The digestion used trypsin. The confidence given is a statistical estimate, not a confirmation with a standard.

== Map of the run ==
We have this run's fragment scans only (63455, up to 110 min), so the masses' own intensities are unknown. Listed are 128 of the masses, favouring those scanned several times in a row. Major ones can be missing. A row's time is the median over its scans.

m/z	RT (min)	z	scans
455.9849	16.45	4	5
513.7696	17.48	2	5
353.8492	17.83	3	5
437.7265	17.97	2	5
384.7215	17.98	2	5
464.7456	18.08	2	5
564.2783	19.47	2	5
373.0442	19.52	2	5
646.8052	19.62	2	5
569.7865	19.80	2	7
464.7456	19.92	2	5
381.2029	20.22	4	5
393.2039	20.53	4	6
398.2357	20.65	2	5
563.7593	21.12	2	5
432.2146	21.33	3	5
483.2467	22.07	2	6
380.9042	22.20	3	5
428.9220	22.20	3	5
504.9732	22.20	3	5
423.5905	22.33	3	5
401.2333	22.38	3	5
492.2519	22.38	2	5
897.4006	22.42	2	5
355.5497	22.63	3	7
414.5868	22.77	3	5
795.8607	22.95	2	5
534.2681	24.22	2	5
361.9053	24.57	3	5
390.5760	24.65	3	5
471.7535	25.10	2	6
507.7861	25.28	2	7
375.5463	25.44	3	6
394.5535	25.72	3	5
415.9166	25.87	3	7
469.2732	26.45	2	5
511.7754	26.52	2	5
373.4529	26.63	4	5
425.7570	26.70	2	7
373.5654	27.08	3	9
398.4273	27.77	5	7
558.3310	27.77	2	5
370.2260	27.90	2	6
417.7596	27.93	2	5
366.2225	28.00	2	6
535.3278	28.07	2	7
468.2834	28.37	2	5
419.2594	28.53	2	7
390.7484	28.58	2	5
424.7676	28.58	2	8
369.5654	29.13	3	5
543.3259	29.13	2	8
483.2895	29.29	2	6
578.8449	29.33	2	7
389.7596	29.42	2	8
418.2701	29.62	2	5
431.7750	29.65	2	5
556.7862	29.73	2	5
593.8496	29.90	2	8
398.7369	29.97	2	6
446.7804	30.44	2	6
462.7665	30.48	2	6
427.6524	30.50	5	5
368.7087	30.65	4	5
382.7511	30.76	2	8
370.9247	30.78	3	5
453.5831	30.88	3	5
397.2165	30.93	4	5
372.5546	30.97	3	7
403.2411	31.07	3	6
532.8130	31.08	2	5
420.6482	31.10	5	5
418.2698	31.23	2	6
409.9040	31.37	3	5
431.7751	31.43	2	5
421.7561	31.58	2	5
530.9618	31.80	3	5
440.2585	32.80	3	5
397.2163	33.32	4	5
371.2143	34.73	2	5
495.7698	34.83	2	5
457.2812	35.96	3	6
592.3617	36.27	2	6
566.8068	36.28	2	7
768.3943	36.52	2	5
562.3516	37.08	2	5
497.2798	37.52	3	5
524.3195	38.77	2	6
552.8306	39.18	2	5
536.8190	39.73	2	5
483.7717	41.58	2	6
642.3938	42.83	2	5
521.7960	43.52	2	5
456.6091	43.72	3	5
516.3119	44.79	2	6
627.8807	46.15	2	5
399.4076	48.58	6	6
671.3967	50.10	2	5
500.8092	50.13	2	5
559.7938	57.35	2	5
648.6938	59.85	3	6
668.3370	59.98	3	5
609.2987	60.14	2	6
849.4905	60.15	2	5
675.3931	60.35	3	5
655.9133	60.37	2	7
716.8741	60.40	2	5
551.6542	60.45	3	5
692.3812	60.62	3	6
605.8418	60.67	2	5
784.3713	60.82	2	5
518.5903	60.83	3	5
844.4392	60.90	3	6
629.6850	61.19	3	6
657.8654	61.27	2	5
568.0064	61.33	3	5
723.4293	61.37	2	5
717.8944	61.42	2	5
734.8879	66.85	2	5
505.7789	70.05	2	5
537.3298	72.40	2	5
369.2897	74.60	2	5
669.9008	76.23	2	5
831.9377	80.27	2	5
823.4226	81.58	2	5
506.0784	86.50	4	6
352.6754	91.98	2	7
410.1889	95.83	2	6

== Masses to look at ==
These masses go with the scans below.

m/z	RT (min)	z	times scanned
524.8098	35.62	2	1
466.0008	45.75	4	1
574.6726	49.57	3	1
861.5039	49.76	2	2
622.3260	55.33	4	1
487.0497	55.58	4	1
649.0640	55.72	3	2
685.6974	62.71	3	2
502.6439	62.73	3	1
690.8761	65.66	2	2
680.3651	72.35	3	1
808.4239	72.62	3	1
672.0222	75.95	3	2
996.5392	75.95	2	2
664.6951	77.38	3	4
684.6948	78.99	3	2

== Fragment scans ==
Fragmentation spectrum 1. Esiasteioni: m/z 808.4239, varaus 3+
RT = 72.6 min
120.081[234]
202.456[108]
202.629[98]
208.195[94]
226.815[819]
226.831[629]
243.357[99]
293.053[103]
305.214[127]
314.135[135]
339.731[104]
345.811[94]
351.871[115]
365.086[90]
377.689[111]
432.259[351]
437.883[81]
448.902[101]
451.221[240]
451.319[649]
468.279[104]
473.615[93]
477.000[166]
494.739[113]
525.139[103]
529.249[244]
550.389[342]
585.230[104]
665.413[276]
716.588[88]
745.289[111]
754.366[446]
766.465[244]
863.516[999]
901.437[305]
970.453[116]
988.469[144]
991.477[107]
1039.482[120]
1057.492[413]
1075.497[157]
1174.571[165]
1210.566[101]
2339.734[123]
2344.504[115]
Peak identities:
* 451.32 = y1+ +K[TMTpro]
* 550.39 = y2+ +V
* 665.41 = y3+ +D
* 766.47 = y4+ +T
* 863.52 = y5+ +P
* 432.26 = y5++
* 468.28 = b1+ +[TMTpro]-Y
* 754.37 = b4+ +NDG
* 901.44 = b5+ +F
* 988.47 = b6+ +S
* 1075.50 = b7+ +S
* 1174.57 = b8+ +V
* 970.45 = b6-H2O+
* 1057.49 = b7-H2O+
* 314.14 = int(PTD)
* 120.08 = Imm-F
* 305.21 = whole tag
Leading candidate: [TMTpro]-YNDGFSSVGESLPTDVK[TMTpro], probability 0.99

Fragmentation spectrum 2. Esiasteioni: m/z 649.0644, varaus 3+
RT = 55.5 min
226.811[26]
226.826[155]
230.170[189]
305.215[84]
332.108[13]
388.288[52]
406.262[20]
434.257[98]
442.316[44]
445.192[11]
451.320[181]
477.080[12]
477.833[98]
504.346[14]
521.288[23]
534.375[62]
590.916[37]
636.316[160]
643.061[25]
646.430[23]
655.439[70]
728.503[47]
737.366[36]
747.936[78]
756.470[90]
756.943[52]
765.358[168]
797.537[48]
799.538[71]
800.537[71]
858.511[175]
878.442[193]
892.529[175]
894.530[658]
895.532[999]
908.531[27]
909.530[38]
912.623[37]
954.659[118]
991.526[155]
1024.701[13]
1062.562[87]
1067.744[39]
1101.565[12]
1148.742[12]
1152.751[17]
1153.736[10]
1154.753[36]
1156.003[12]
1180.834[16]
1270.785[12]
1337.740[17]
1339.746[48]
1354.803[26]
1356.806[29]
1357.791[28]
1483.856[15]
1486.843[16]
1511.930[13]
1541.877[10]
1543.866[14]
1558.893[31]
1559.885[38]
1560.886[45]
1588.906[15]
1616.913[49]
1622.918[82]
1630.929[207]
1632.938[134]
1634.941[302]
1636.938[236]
Peak identities:
* 451.32 = y1+ +K[TMTpro]
* 442.32 = y2++ +K[TMTpro]
* 954.66 = y3+ +A
* 477.83 = y3++
* 1067.74 = y4+ +I
* 534.38 = y4++
* 1180.83 = y5+ +L
* 590.92 = y5++
* 655.44 = y6++ +E
* 1511.93 = y8+ +SD
* 756.47 = y8++
* 434.26 = b1+ +[TMTpro]-E
* 521.29 = b2+ +S
* 636.32 = b3+ +D
* 765.36 = b4+ +E
* 878.44 = b5+ +L
* 991.53 = b6+ +I
* 1062.56 = b7+ +A
* 747.94 = b8++ +K[TMTpro]
* 646.43 = y6-H2O++
* 406.26 = a1+
* 737.37 = a4+
* 643.06 = precursor-H2O+++
* 332.11 = int(SDE)
* 445.19 = int(SDEL)
* 305.22 = whole tag
Leading candidate: [TMTpro]-ESDELIAK[TMTpro]K[TMTpro], probability 0.99

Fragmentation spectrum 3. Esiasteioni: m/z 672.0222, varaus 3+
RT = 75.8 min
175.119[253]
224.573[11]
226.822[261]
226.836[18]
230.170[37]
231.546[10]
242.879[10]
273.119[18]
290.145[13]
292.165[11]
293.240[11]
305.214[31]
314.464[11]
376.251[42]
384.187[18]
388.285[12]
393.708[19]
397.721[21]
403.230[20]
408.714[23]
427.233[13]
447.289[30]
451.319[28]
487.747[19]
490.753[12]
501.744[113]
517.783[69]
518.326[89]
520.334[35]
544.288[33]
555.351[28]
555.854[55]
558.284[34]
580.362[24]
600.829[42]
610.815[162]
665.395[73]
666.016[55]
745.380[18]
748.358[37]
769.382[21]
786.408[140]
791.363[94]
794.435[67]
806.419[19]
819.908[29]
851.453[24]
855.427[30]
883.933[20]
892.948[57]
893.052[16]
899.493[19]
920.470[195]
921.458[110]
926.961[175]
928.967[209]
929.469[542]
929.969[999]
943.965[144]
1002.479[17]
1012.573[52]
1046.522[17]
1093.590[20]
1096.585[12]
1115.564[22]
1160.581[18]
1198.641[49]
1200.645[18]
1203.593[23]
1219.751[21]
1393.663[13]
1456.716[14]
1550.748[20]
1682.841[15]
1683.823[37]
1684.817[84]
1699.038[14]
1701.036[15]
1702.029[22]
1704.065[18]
Peak identities:
* 175.12 = y1+ +R
* 290.15 = y2+ +D
* 403.23 = y3+ +I
* 786.41 = y7+
* 393.71 = y7++
* 899.49 = y8+ +I
* 1012.57 = y9+ +L
* 610.82 = y11++ +GE[Cation:Na]
* 819.91 = y15++
* 376.25 = b1+ +[TMTpro]-A
* 447.29 = b2+ +A
* 518.33 = b3+ +A
* 665.40 = b4+ +F
* 794.44 = b5+ +E
* 851.45 = b6+ +G
* 1002.48 = b7+ +E[Cation:Na]
* 1115.56 = b8+ +L
* 273.12 = y2-NH3+
* 769.38 = y7-NH3+
* 1203.59 = y11-NH3+
* 1550.75 = y14-NH3+
* 666.02 = precursor-H2O+++
* 384.19 = int(PASQ)
* 305.21 = whole tag
Leading candidate: [TMTpro]-AAAFEGELIPASQIDR, carrying a sodium ion in place of a proton (+21.982 Da) at an undetermined site, probability 0.90

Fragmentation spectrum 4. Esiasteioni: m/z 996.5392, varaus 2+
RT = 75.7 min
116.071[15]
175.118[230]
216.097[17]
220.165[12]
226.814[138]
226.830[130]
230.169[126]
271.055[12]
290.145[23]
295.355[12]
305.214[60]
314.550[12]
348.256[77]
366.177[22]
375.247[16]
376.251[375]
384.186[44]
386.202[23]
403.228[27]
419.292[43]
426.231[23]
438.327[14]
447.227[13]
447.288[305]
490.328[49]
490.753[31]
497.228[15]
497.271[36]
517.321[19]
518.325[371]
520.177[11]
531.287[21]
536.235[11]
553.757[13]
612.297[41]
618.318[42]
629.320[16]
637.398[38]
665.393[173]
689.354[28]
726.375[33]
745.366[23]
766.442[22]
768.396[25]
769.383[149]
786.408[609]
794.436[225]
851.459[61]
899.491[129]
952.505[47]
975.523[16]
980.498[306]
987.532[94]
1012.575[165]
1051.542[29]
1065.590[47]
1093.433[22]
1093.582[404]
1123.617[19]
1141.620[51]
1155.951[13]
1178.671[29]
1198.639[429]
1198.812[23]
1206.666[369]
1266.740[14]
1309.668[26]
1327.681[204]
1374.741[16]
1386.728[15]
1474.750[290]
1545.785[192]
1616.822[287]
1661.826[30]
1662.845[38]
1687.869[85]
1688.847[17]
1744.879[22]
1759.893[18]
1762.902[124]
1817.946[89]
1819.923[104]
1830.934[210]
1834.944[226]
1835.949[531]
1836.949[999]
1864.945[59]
Compared with scan 3, the neutral mass is about 21.98 Da lighter. Shared peaks include scan 3's b5+, b6+, y1+, y2+, y3+, y7+, y8+ and y9+. Shifted by that mass: that scan's b7+ to 980.50, b8+ to 1093.58.
Peak identities:
* 175.12 = y1+ +R
* 290.15 = y2+ +D
* 403.23 = y3+ +I
* 531.29 = y4+ +Q
* 618.32 = y5+ +S
* 689.35 = y6+ +A
* 786.41 = y7+ +P
* 899.49 = y8+ +I
* 1012.58 = y9+ +L
* 1141.62 = y10+ +E
* 1198.64 = y11+ +G
* 1327.68 = y12+ +E
* 1474.75 = y13+ +F
* 1545.79 = y14+ +A
* 1616.82 = y15+ +A
* 376.25 = b1+ +[TMTpro]-A
* 447.29 = b2+ +A
* 518.33 = b3+ +A
* 665.39 = b4+ +F
* 794.44 = b5+ +E
* 851.46 = b6+ +G
* 980.50 = b7+ +E
* 1093.58 = b8+ +L
* 1206.67 = b9+ +I
* 1817.95 = b15+
* 386.20 = y3-NH3+
* 768.40 = y7-H2O+
* 769.38 = y7-NH3+
* 1123.62 = y10-H2O+
* 1309.67 = y12-H2O+
* 348.26 = a1+
* 419.29 = a2+
* 490.33 = a3+
* 637.40 = a4+
* 766.44 = a5+
* 952.51 = a7+
* 1065.59 = a8+
* 1178.67 = a9+
* 987.53 = precursor-H2O++
* 216.10 = int(SQ)
* 384.19 = int(PASQ)
* 497.27 = int(PASQI)
* 612.30 = int(PASQID)
* 305.21 = whole tag
Leading candidate: [TMTpro]-AAAFEGELIPASQIDR, probability 0.99

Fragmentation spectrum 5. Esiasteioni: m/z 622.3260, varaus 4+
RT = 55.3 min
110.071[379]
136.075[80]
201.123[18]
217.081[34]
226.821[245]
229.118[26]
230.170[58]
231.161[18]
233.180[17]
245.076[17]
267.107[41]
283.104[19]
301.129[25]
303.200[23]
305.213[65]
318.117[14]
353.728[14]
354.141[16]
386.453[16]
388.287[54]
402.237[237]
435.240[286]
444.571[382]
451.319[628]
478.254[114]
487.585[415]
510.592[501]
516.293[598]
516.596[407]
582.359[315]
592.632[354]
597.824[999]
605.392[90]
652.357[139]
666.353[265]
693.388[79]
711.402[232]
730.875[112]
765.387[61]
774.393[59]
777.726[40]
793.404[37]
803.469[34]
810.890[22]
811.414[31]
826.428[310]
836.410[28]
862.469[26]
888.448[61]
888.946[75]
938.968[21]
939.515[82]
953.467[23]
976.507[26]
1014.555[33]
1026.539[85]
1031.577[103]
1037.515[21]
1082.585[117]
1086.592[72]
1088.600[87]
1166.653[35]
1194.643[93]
Peak identities:
* 451.32 = y1+ +K[TMTpro]
* 582.36 = y2+ +M
* 711.40 = y3+ +E
* 826.43 = y4+ +D
* 939.52 = y5+ +I
* 1026.54 = y6+ +S
* 231.16 = b1++ +[TMTpro]-R
* 803.47 = b4+ +LND
* 402.24 = b4++
* 1031.58 = b6+ +VE
* 516.29 = b6++
* 1194.64 = b7+ +Y
* 597.82 = b7++
* 666.35 = b8++ +H
* 444.57 = b8+++
* 730.88 = b9++ +E
* 487.59 = b9+++
* 774.39 = b10++ +S
* 516.60 = b10+++
* 888.45 = b12++ +ID
* 592.63 = b12+++
* 693.39 = y3-H2O+
* 1014.56 = b6-NH3+
* 765.39 = b10-H2O++
* 1166.65 = a7+
* 201.12 = int(SI)
* 217.08 = int(ES)
* 229.12 = int(VE)
* 245.08 = int(DE)
* 267.11 = int(HE)
* 301.13 = int(YH)
* 354.14 = int(HES)
* 110.07 = Imm-H
* 136.08 = Imm-Y
* 305.21 = whole tag
* 888.95 = b12++ iso1
Leading candidate: [TMTpro]-RLNDVEYHESIDEMK[TMTpro], probability 0.99

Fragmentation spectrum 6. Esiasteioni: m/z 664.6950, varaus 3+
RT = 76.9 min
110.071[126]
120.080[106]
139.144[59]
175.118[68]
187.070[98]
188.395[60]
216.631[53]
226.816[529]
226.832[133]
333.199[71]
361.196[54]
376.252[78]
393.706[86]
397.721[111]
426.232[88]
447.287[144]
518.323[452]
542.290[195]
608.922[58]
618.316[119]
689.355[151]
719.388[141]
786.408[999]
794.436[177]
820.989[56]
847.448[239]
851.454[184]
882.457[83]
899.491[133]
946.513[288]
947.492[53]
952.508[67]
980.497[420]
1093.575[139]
The same neutral mass as scan 4, at another charge. The peaks in common include scan 4's b6+, b7+, b8+, y1+, y5+, y6+, y7+ and y8+.
Peak identities:
* 175.12 = y1+ +R
* 618.32 = y5+
* 689.36 = y6+ +A
* 786.41 = y7+ +P
* 393.71 = y7++
* 899.49 = y8+ +I
* 376.25 = b1+ +[TMTpro]-A
* 447.29 = b2+ +A
* 518.32 = b3+ +A
* 794.44 = b5+ +FE
* 851.45 = b6+ +G
* 980.50 = b7+ +E
* 1093.58 = b8+ +L
* 882.46 = y8-NH3+
* 952.51 = a7+
* 187.07 = int(EG)
* 120.08 = Imm-F
Leading candidate: [TMTpro]-AAAFEGELIPASQIDR, probability 0.99

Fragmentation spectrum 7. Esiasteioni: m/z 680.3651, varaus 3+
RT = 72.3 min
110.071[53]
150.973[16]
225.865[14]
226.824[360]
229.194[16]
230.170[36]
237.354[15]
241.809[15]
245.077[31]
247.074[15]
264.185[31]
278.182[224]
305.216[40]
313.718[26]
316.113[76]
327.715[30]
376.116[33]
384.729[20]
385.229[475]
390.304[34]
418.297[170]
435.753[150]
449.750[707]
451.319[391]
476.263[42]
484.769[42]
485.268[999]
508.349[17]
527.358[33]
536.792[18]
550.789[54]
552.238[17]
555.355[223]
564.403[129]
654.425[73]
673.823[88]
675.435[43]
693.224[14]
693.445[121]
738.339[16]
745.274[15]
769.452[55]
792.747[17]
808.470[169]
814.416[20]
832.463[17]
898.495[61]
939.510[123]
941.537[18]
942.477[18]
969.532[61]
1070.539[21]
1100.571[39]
Peak identities:
* 451.32 = y1+ +K[TMTpro]
* 564.40 = y2+ +I
* 693.45 = y3+ +E
* 808.47 = y4+ +D
* 939.51 = y5+ +M
* 418.30 = b1+ +[TMTpro]-L
* 555.36 = b2+ +H
* 278.18 = b2++
* 654.43 = b3+ +V
* 327.72 = b3++
* 769.45 = b4+ +D
* 385.23 = b4++
* 898.50 = b5+ +E
* 449.75 = b5++
* 969.53 = b6+ +A
* 485.27 = b6++
* 1100.57 = b7+ +M
* 550.79 = b7++
* 673.82 = b9++ +MD
* 738.34 = b10++ +E
* 675.44 = y3-H2O+
* 476.26 = b6-H2O++
* 390.30 = a1+
* 527.36 = a2+
* 941.54 = a6+
* 245.08 = int(DE)
* 247.07 = int(MD)
* 316.11 = int(DEA)
* 376.12 = int(MDE)
* 110.07 = Imm-H
* 305.22 = whole tag
Leading candidate: [TMTpro]-LHVDEAMMDEIK[TMTpro], probability 0.99

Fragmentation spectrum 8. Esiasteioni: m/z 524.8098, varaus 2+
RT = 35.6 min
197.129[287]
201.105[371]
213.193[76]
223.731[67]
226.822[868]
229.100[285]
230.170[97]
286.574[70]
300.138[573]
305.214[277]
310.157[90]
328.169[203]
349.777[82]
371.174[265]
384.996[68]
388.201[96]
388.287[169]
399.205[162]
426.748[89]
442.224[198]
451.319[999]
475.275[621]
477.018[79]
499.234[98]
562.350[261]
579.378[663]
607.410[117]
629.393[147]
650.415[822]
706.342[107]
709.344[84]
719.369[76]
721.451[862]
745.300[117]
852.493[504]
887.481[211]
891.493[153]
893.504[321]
Peak identities:
* 451.32 = y1+ +K[TMTpro]
* 579.38 = y2+ +Q
* 650.42 = y3+ +A
* 721.45 = y4+ +A
* 852.49 = y5+ +M
* 426.75 = y5++
* 475.28 = y6++ +P
* 197.13 = b2+ +VP
* 328.17 = b3+ +M
* 399.21 = b4+ +A
* 562.35 = y2-NH3+
* 310.16 = b3-H2O+
* 201.11 = int(PM-CO)
* 229.10 = int(PM)
* 300.14 = int(PMA)
* 371.17 = int(PMAA)
* 499.23 = int(PMAAQ)
* 305.21 = whole tag
Leading candidate: VPMAAQK[TMTpro], probability 0.99

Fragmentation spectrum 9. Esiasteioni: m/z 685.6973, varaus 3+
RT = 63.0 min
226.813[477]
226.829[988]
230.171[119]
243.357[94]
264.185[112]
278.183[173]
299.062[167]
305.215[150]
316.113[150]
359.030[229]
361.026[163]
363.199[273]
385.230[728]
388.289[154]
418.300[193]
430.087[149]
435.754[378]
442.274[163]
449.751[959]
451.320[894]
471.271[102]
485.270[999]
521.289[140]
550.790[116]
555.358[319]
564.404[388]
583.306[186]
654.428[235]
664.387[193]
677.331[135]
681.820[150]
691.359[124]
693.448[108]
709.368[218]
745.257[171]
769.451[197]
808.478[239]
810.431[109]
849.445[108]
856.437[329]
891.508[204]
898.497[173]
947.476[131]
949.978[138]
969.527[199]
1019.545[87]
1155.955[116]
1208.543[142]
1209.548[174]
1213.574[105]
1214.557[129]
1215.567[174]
Compared with scan 7, the neutral mass is about 16.00 Da heavier. The peaks in common include that scan's b5++, b6+, b6++, b7++, y1+, y2+, y3+ and y4+. Shifted by that mass, divided by the ion's charge: that scan's b9++ to 681.82.
Peak identities:
* 451.32 = y1+ +K[TMTpro]
* 564.40 = y2+ +I
* 693.45 = y3+ +E
* 808.48 = y4+ +D
* 418.30 = b1+ +[TMTpro]-L
* 555.36 = b2+ +H
* 278.18 = b2++
* 654.43 = b3+ +V
* 769.45 = b4+ +D
* 385.23 = b4++
* 898.50 = b5+ +E
* 449.75 = b5++
* 969.53 = b6+ +A
* 485.27 = b6++
* 550.79 = b7++ +M
* 681.82 = b9++ +M[Oxidation]D
* 891.51 = y5-CH4SO+
* 316.11 = int(DEA)
* 305.22 = whole tag
Leading candidate: [TMTpro]-LHVDEAMM[Oxidation]DEIK[TMTpro], probability 0.95

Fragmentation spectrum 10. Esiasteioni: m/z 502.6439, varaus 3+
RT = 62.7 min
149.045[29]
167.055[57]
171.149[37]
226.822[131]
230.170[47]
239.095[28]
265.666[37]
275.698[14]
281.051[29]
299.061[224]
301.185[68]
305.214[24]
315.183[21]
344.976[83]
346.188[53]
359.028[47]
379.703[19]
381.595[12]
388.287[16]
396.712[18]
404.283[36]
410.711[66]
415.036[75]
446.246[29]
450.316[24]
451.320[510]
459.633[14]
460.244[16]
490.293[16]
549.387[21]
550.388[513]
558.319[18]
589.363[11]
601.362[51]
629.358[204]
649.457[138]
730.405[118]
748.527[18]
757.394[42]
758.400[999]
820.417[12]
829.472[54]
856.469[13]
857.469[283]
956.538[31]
Peak identities:
* 451.32 = y1+ +K[TMTpro]
* 550.39 = y2+ +V
* 275.70 = y2++
* 649.46 = y3+ +V
* 748.53 = y4+ +V
* 404.28 = b1+ +[TMTpro]-V
* 558.32 = b3+ +D[Dehydrated]G
* 629.36 = b4+ +A
* 758.40 = b5+ +E
* 857.47 = b6+ +V
* 956.54 = b7+ +V
* 601.36 = a4+
* 730.41 = a5+
* 829.47 = a6+
* 305.21 = whole tag
Leading candidate: [TMTpro]-VD[Dehydrated]GAEVVVK[TMTpro], probability 0.85; alternatively other, probability 0.15

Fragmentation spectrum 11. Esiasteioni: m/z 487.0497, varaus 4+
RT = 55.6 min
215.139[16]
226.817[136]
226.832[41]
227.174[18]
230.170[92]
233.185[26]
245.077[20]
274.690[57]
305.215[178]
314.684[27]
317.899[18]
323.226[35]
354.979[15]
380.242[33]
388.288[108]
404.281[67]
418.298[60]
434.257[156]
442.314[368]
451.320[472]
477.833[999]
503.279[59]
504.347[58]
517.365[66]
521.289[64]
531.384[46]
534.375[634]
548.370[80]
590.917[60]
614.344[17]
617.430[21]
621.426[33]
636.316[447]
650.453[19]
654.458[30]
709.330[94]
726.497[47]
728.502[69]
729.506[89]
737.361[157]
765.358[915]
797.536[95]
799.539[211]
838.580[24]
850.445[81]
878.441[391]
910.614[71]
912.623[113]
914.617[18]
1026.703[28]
The same neutral mass as scan 2, in a different charge state and at about the same time. The peaks in common include that scan's b3+, b4+, b5+, y1+, y2++, y3++, y4++ and y5++.
Peak identities:
* 451.32 = y1+ +K[TMTpro]
* 442.31 = y2++ +K[TMTpro]
* 477.83 = y3++ +A
* 534.38 = y4++ +I
* 590.92 = y5++ +L
* 434.26 = b1+ +[TMTpro]-E
* 521.29 = b2+ +S
* 636.32 = b3+ +D
* 765.36 = b4+ +E
* 878.44 = b5+ +L
* 503.28 = b2-H2O+
* 737.36 = a4+
* 850.45 = a5+
* 227.17 = int(LI)
* 245.08 = int(DE)
* 504.35 = int(AK[TMTpro])
* 617.43 = int(IAK[TMTpro])
* 305.22 = whole tag
Leading candidate: [TMTpro]-ESDELIAK[TMTpro]K[TMTpro], probability 0.99

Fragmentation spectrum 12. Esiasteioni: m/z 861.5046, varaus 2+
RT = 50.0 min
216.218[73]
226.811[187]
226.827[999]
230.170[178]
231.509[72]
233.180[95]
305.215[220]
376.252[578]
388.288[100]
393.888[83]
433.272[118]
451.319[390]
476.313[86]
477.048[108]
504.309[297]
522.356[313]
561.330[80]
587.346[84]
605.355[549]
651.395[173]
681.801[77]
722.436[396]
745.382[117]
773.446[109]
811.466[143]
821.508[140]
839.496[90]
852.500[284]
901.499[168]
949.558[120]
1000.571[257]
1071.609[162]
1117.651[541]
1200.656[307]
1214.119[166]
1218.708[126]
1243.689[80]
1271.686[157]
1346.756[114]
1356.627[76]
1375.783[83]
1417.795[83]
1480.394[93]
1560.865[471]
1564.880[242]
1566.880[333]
Peak identities:
* 451.32 = y1+ +K[TMTpro]
* 522.36 = y2+ +A
* 651.40 = y3+ +E
* 722.44 = y4+ +A
* 821.51 = y5+ +V
* 949.56 = y6+ +Q
* 1117.65 = y8+ +PA
* 1218.71 = y9+ +T
* 1346.76 = y11+ +GA
* 376.25 = b1+ +[TMTpro]-A
* 433.27 = b2+ +G
* 504.31 = b3+ +A
* 605.36 = b4+ +T
* 773.45 = b6+ +PA
* 901.50 = b7+ +Q
* 1000.57 = b8+ +V
* 1071.61 = b9+ +A
* 1200.66 = b10+ +E
* 1271.69 = b11+ +A
* 587.35 = b4-H2O+
* 476.31 = a3+
* 1243.69 = a11+
* 852.50 = precursor-H2O++
* 305.22 = whole tag
Leading candidate: [TMTpro]-AGATPAQVAEAK[TMTpro], probability 0.99

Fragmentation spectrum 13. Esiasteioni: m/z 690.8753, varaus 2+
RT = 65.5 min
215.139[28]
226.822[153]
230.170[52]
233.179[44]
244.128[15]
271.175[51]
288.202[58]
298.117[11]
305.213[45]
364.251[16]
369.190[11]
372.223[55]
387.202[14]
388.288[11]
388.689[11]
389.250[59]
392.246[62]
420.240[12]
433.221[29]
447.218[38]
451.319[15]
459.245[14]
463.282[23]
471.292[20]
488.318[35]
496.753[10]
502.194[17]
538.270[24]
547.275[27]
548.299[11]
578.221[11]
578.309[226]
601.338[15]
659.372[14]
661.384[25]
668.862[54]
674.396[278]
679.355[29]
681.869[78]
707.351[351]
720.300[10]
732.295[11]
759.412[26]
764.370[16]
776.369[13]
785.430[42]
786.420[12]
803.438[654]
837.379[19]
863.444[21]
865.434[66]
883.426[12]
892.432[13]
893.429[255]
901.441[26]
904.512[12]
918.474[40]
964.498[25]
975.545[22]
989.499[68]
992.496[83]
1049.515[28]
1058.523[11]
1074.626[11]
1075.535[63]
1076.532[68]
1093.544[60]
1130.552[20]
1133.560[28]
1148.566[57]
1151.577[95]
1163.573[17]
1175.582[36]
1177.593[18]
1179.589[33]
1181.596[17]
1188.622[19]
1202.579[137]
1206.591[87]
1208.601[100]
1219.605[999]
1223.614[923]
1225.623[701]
Peak identities:
* 288.20 = y2+ +LR
* 389.25 = y3+ +T
* 488.32 = y4+ +V
* 674.40 = y5+ +W
* 803.44 = y6+ +E
* 918.47 = y7+ +D
* 989.50 = y8+ +A
* 392.25 = b1+ +[TMTpro]-S
* 463.28 = b2+ +A
* 578.31 = b3+ +D
* 707.35 = b4+ +E
* 893.43 = b5+ +W
* 992.50 = b6+ +V
* 1093.54 = b7+ +T
* 271.18 = y2-NH3+
* 372.22 = y3-NH3+
* 471.29 = y4-NH3+
* 785.43 = y6-H2O+
* 901.44 = y7-NH3+
* 1075.54 = b7-H2O+
* 1188.62 = b8-H2O+
* 364.25 = a1+
* 679.36 = a4+
* 865.43 = a5+
* 964.50 = a6+
* 681.87 = precursor-H2O++
* 369.19 = int(WVT-H2O)
* 387.20 = int(WVT)
* 502.19 = int(ADEW)
* 305.21 = whole tag
* 1076.53 = b7-H2O+ iso1
Leading candidate: [TMTpro]-SADEWVTLR, probability 0.99

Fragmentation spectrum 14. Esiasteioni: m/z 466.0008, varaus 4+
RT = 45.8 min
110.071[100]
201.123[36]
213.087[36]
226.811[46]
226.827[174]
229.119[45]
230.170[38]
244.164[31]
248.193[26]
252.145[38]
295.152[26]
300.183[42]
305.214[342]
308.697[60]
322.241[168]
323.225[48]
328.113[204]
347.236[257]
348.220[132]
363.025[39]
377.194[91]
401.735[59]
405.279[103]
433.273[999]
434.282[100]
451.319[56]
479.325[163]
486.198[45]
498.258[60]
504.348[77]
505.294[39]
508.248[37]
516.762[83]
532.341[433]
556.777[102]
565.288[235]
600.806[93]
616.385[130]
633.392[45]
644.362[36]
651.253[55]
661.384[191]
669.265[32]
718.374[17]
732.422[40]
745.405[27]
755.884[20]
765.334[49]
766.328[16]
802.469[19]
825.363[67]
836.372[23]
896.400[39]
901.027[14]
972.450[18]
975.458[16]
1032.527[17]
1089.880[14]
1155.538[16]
Peak identities: no ion series assigned
Leading candidate: no reliable match

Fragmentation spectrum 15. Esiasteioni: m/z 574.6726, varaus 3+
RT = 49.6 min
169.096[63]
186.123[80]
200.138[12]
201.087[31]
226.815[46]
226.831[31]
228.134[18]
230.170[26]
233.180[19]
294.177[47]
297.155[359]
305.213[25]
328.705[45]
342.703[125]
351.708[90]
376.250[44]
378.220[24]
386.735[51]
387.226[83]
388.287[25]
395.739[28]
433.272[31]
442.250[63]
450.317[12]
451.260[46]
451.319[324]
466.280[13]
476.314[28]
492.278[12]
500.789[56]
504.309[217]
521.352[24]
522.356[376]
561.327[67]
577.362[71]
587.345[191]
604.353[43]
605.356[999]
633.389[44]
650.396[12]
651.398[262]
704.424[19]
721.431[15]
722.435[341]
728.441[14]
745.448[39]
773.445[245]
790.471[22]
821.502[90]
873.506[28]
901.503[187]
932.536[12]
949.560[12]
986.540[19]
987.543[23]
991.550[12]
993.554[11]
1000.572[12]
The same neutral mass as scan 12, at another charge and at about the same time. The peaks in common include that scan's b7+, b8+, y1+, y2+, y3+, y4+, y5+ and y6+.
Peak identities:
* 451.32 = y1+ +K[TMTpro]
* 522.36 = y2+ +A
* 651.40 = y3+ +E
* 722.44 = y4+ +A
* 821.50 = y5+ +V
* 949.56 = y6+ +Q
* 376.25 = b1+ +[TMTpro]-A
* 433.27 = b2+ +G
* 504.31 = b3+ +A
* 605.36 = b4+ +T
* 773.45 = b6+ +PA
* 901.50 = b7+ +Q
* 1000.57 = b8+ +V
* 633.39 = y3-H2O+
* 704.42 = y4-H2O+
* 932.54 = y6-NH3+
* 466.28 = y6-H2O++
* 587.35 = b4-H2O+
* 476.31 = a3+
* 577.36 = a4+
* 745.45 = a6+
* 873.51 = a7+
* 169.10 = int(PA)
* 200.14 = int(QV-CO)
* 201.09 = int(AE)
* 228.13 = int(QV)
* 297.16 = int(PAQ)
* 305.21 = whole tag
Leading candidate: [TMTpro]-AGATPAQVAEAK[TMTpro], probability 0.99

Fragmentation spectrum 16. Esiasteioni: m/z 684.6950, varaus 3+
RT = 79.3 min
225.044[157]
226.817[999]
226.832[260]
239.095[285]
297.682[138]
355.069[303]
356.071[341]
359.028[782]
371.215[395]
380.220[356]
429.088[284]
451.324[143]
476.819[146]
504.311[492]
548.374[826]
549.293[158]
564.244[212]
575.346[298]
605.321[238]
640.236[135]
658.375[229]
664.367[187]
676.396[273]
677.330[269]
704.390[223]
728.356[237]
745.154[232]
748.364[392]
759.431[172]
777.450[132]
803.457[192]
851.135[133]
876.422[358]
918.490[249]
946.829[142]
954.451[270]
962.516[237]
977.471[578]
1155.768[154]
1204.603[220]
Peak identities: no ion series assigned
Leading candidate: not identified

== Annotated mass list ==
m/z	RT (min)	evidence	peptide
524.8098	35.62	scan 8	VPMAAQK[TMTpro]
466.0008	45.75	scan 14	unknown
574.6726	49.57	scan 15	[TMTpro]-AGATPAQVAEAK[TMTpro]
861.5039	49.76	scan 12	[TMTpro]-AGATPAQVAEAK[TMTpro]
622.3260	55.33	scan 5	[TMTpro]-RLNDVEYHESIDEMK[TMTpro]
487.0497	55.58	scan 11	[TMTpro]-ESDELIAK[TMTpro]K[TMTpro]
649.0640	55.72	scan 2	[TMTpro]-ESDELIAK[TMTpro]K[TMTpro]
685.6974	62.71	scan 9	[TMTpro]-LHVDEAMM[Oxidation]DEIK[TMTpro]
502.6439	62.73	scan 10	[TMTpro]-VD[Dehydrated]GAEVVVK[TMTpro]
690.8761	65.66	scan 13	[TMTpro]-SADEWVTLR
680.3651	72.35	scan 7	[TMTpro]-LHVDEAMMDEIK[TMTpro]
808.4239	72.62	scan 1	[TMTpro]-YNDGFSSVGESLPTDVK[TMTpro]
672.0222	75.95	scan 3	[TMTpro]-AAAFEGELIPASQIDR, carrying a sodium ion in place of a proton (+21.982 Da) at an undetermined site
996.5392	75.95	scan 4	[TMTpro]-AAAFEGELIPASQIDR
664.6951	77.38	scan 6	[TMTpro]-AAAFEGELIPASQIDR
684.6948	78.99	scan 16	unknown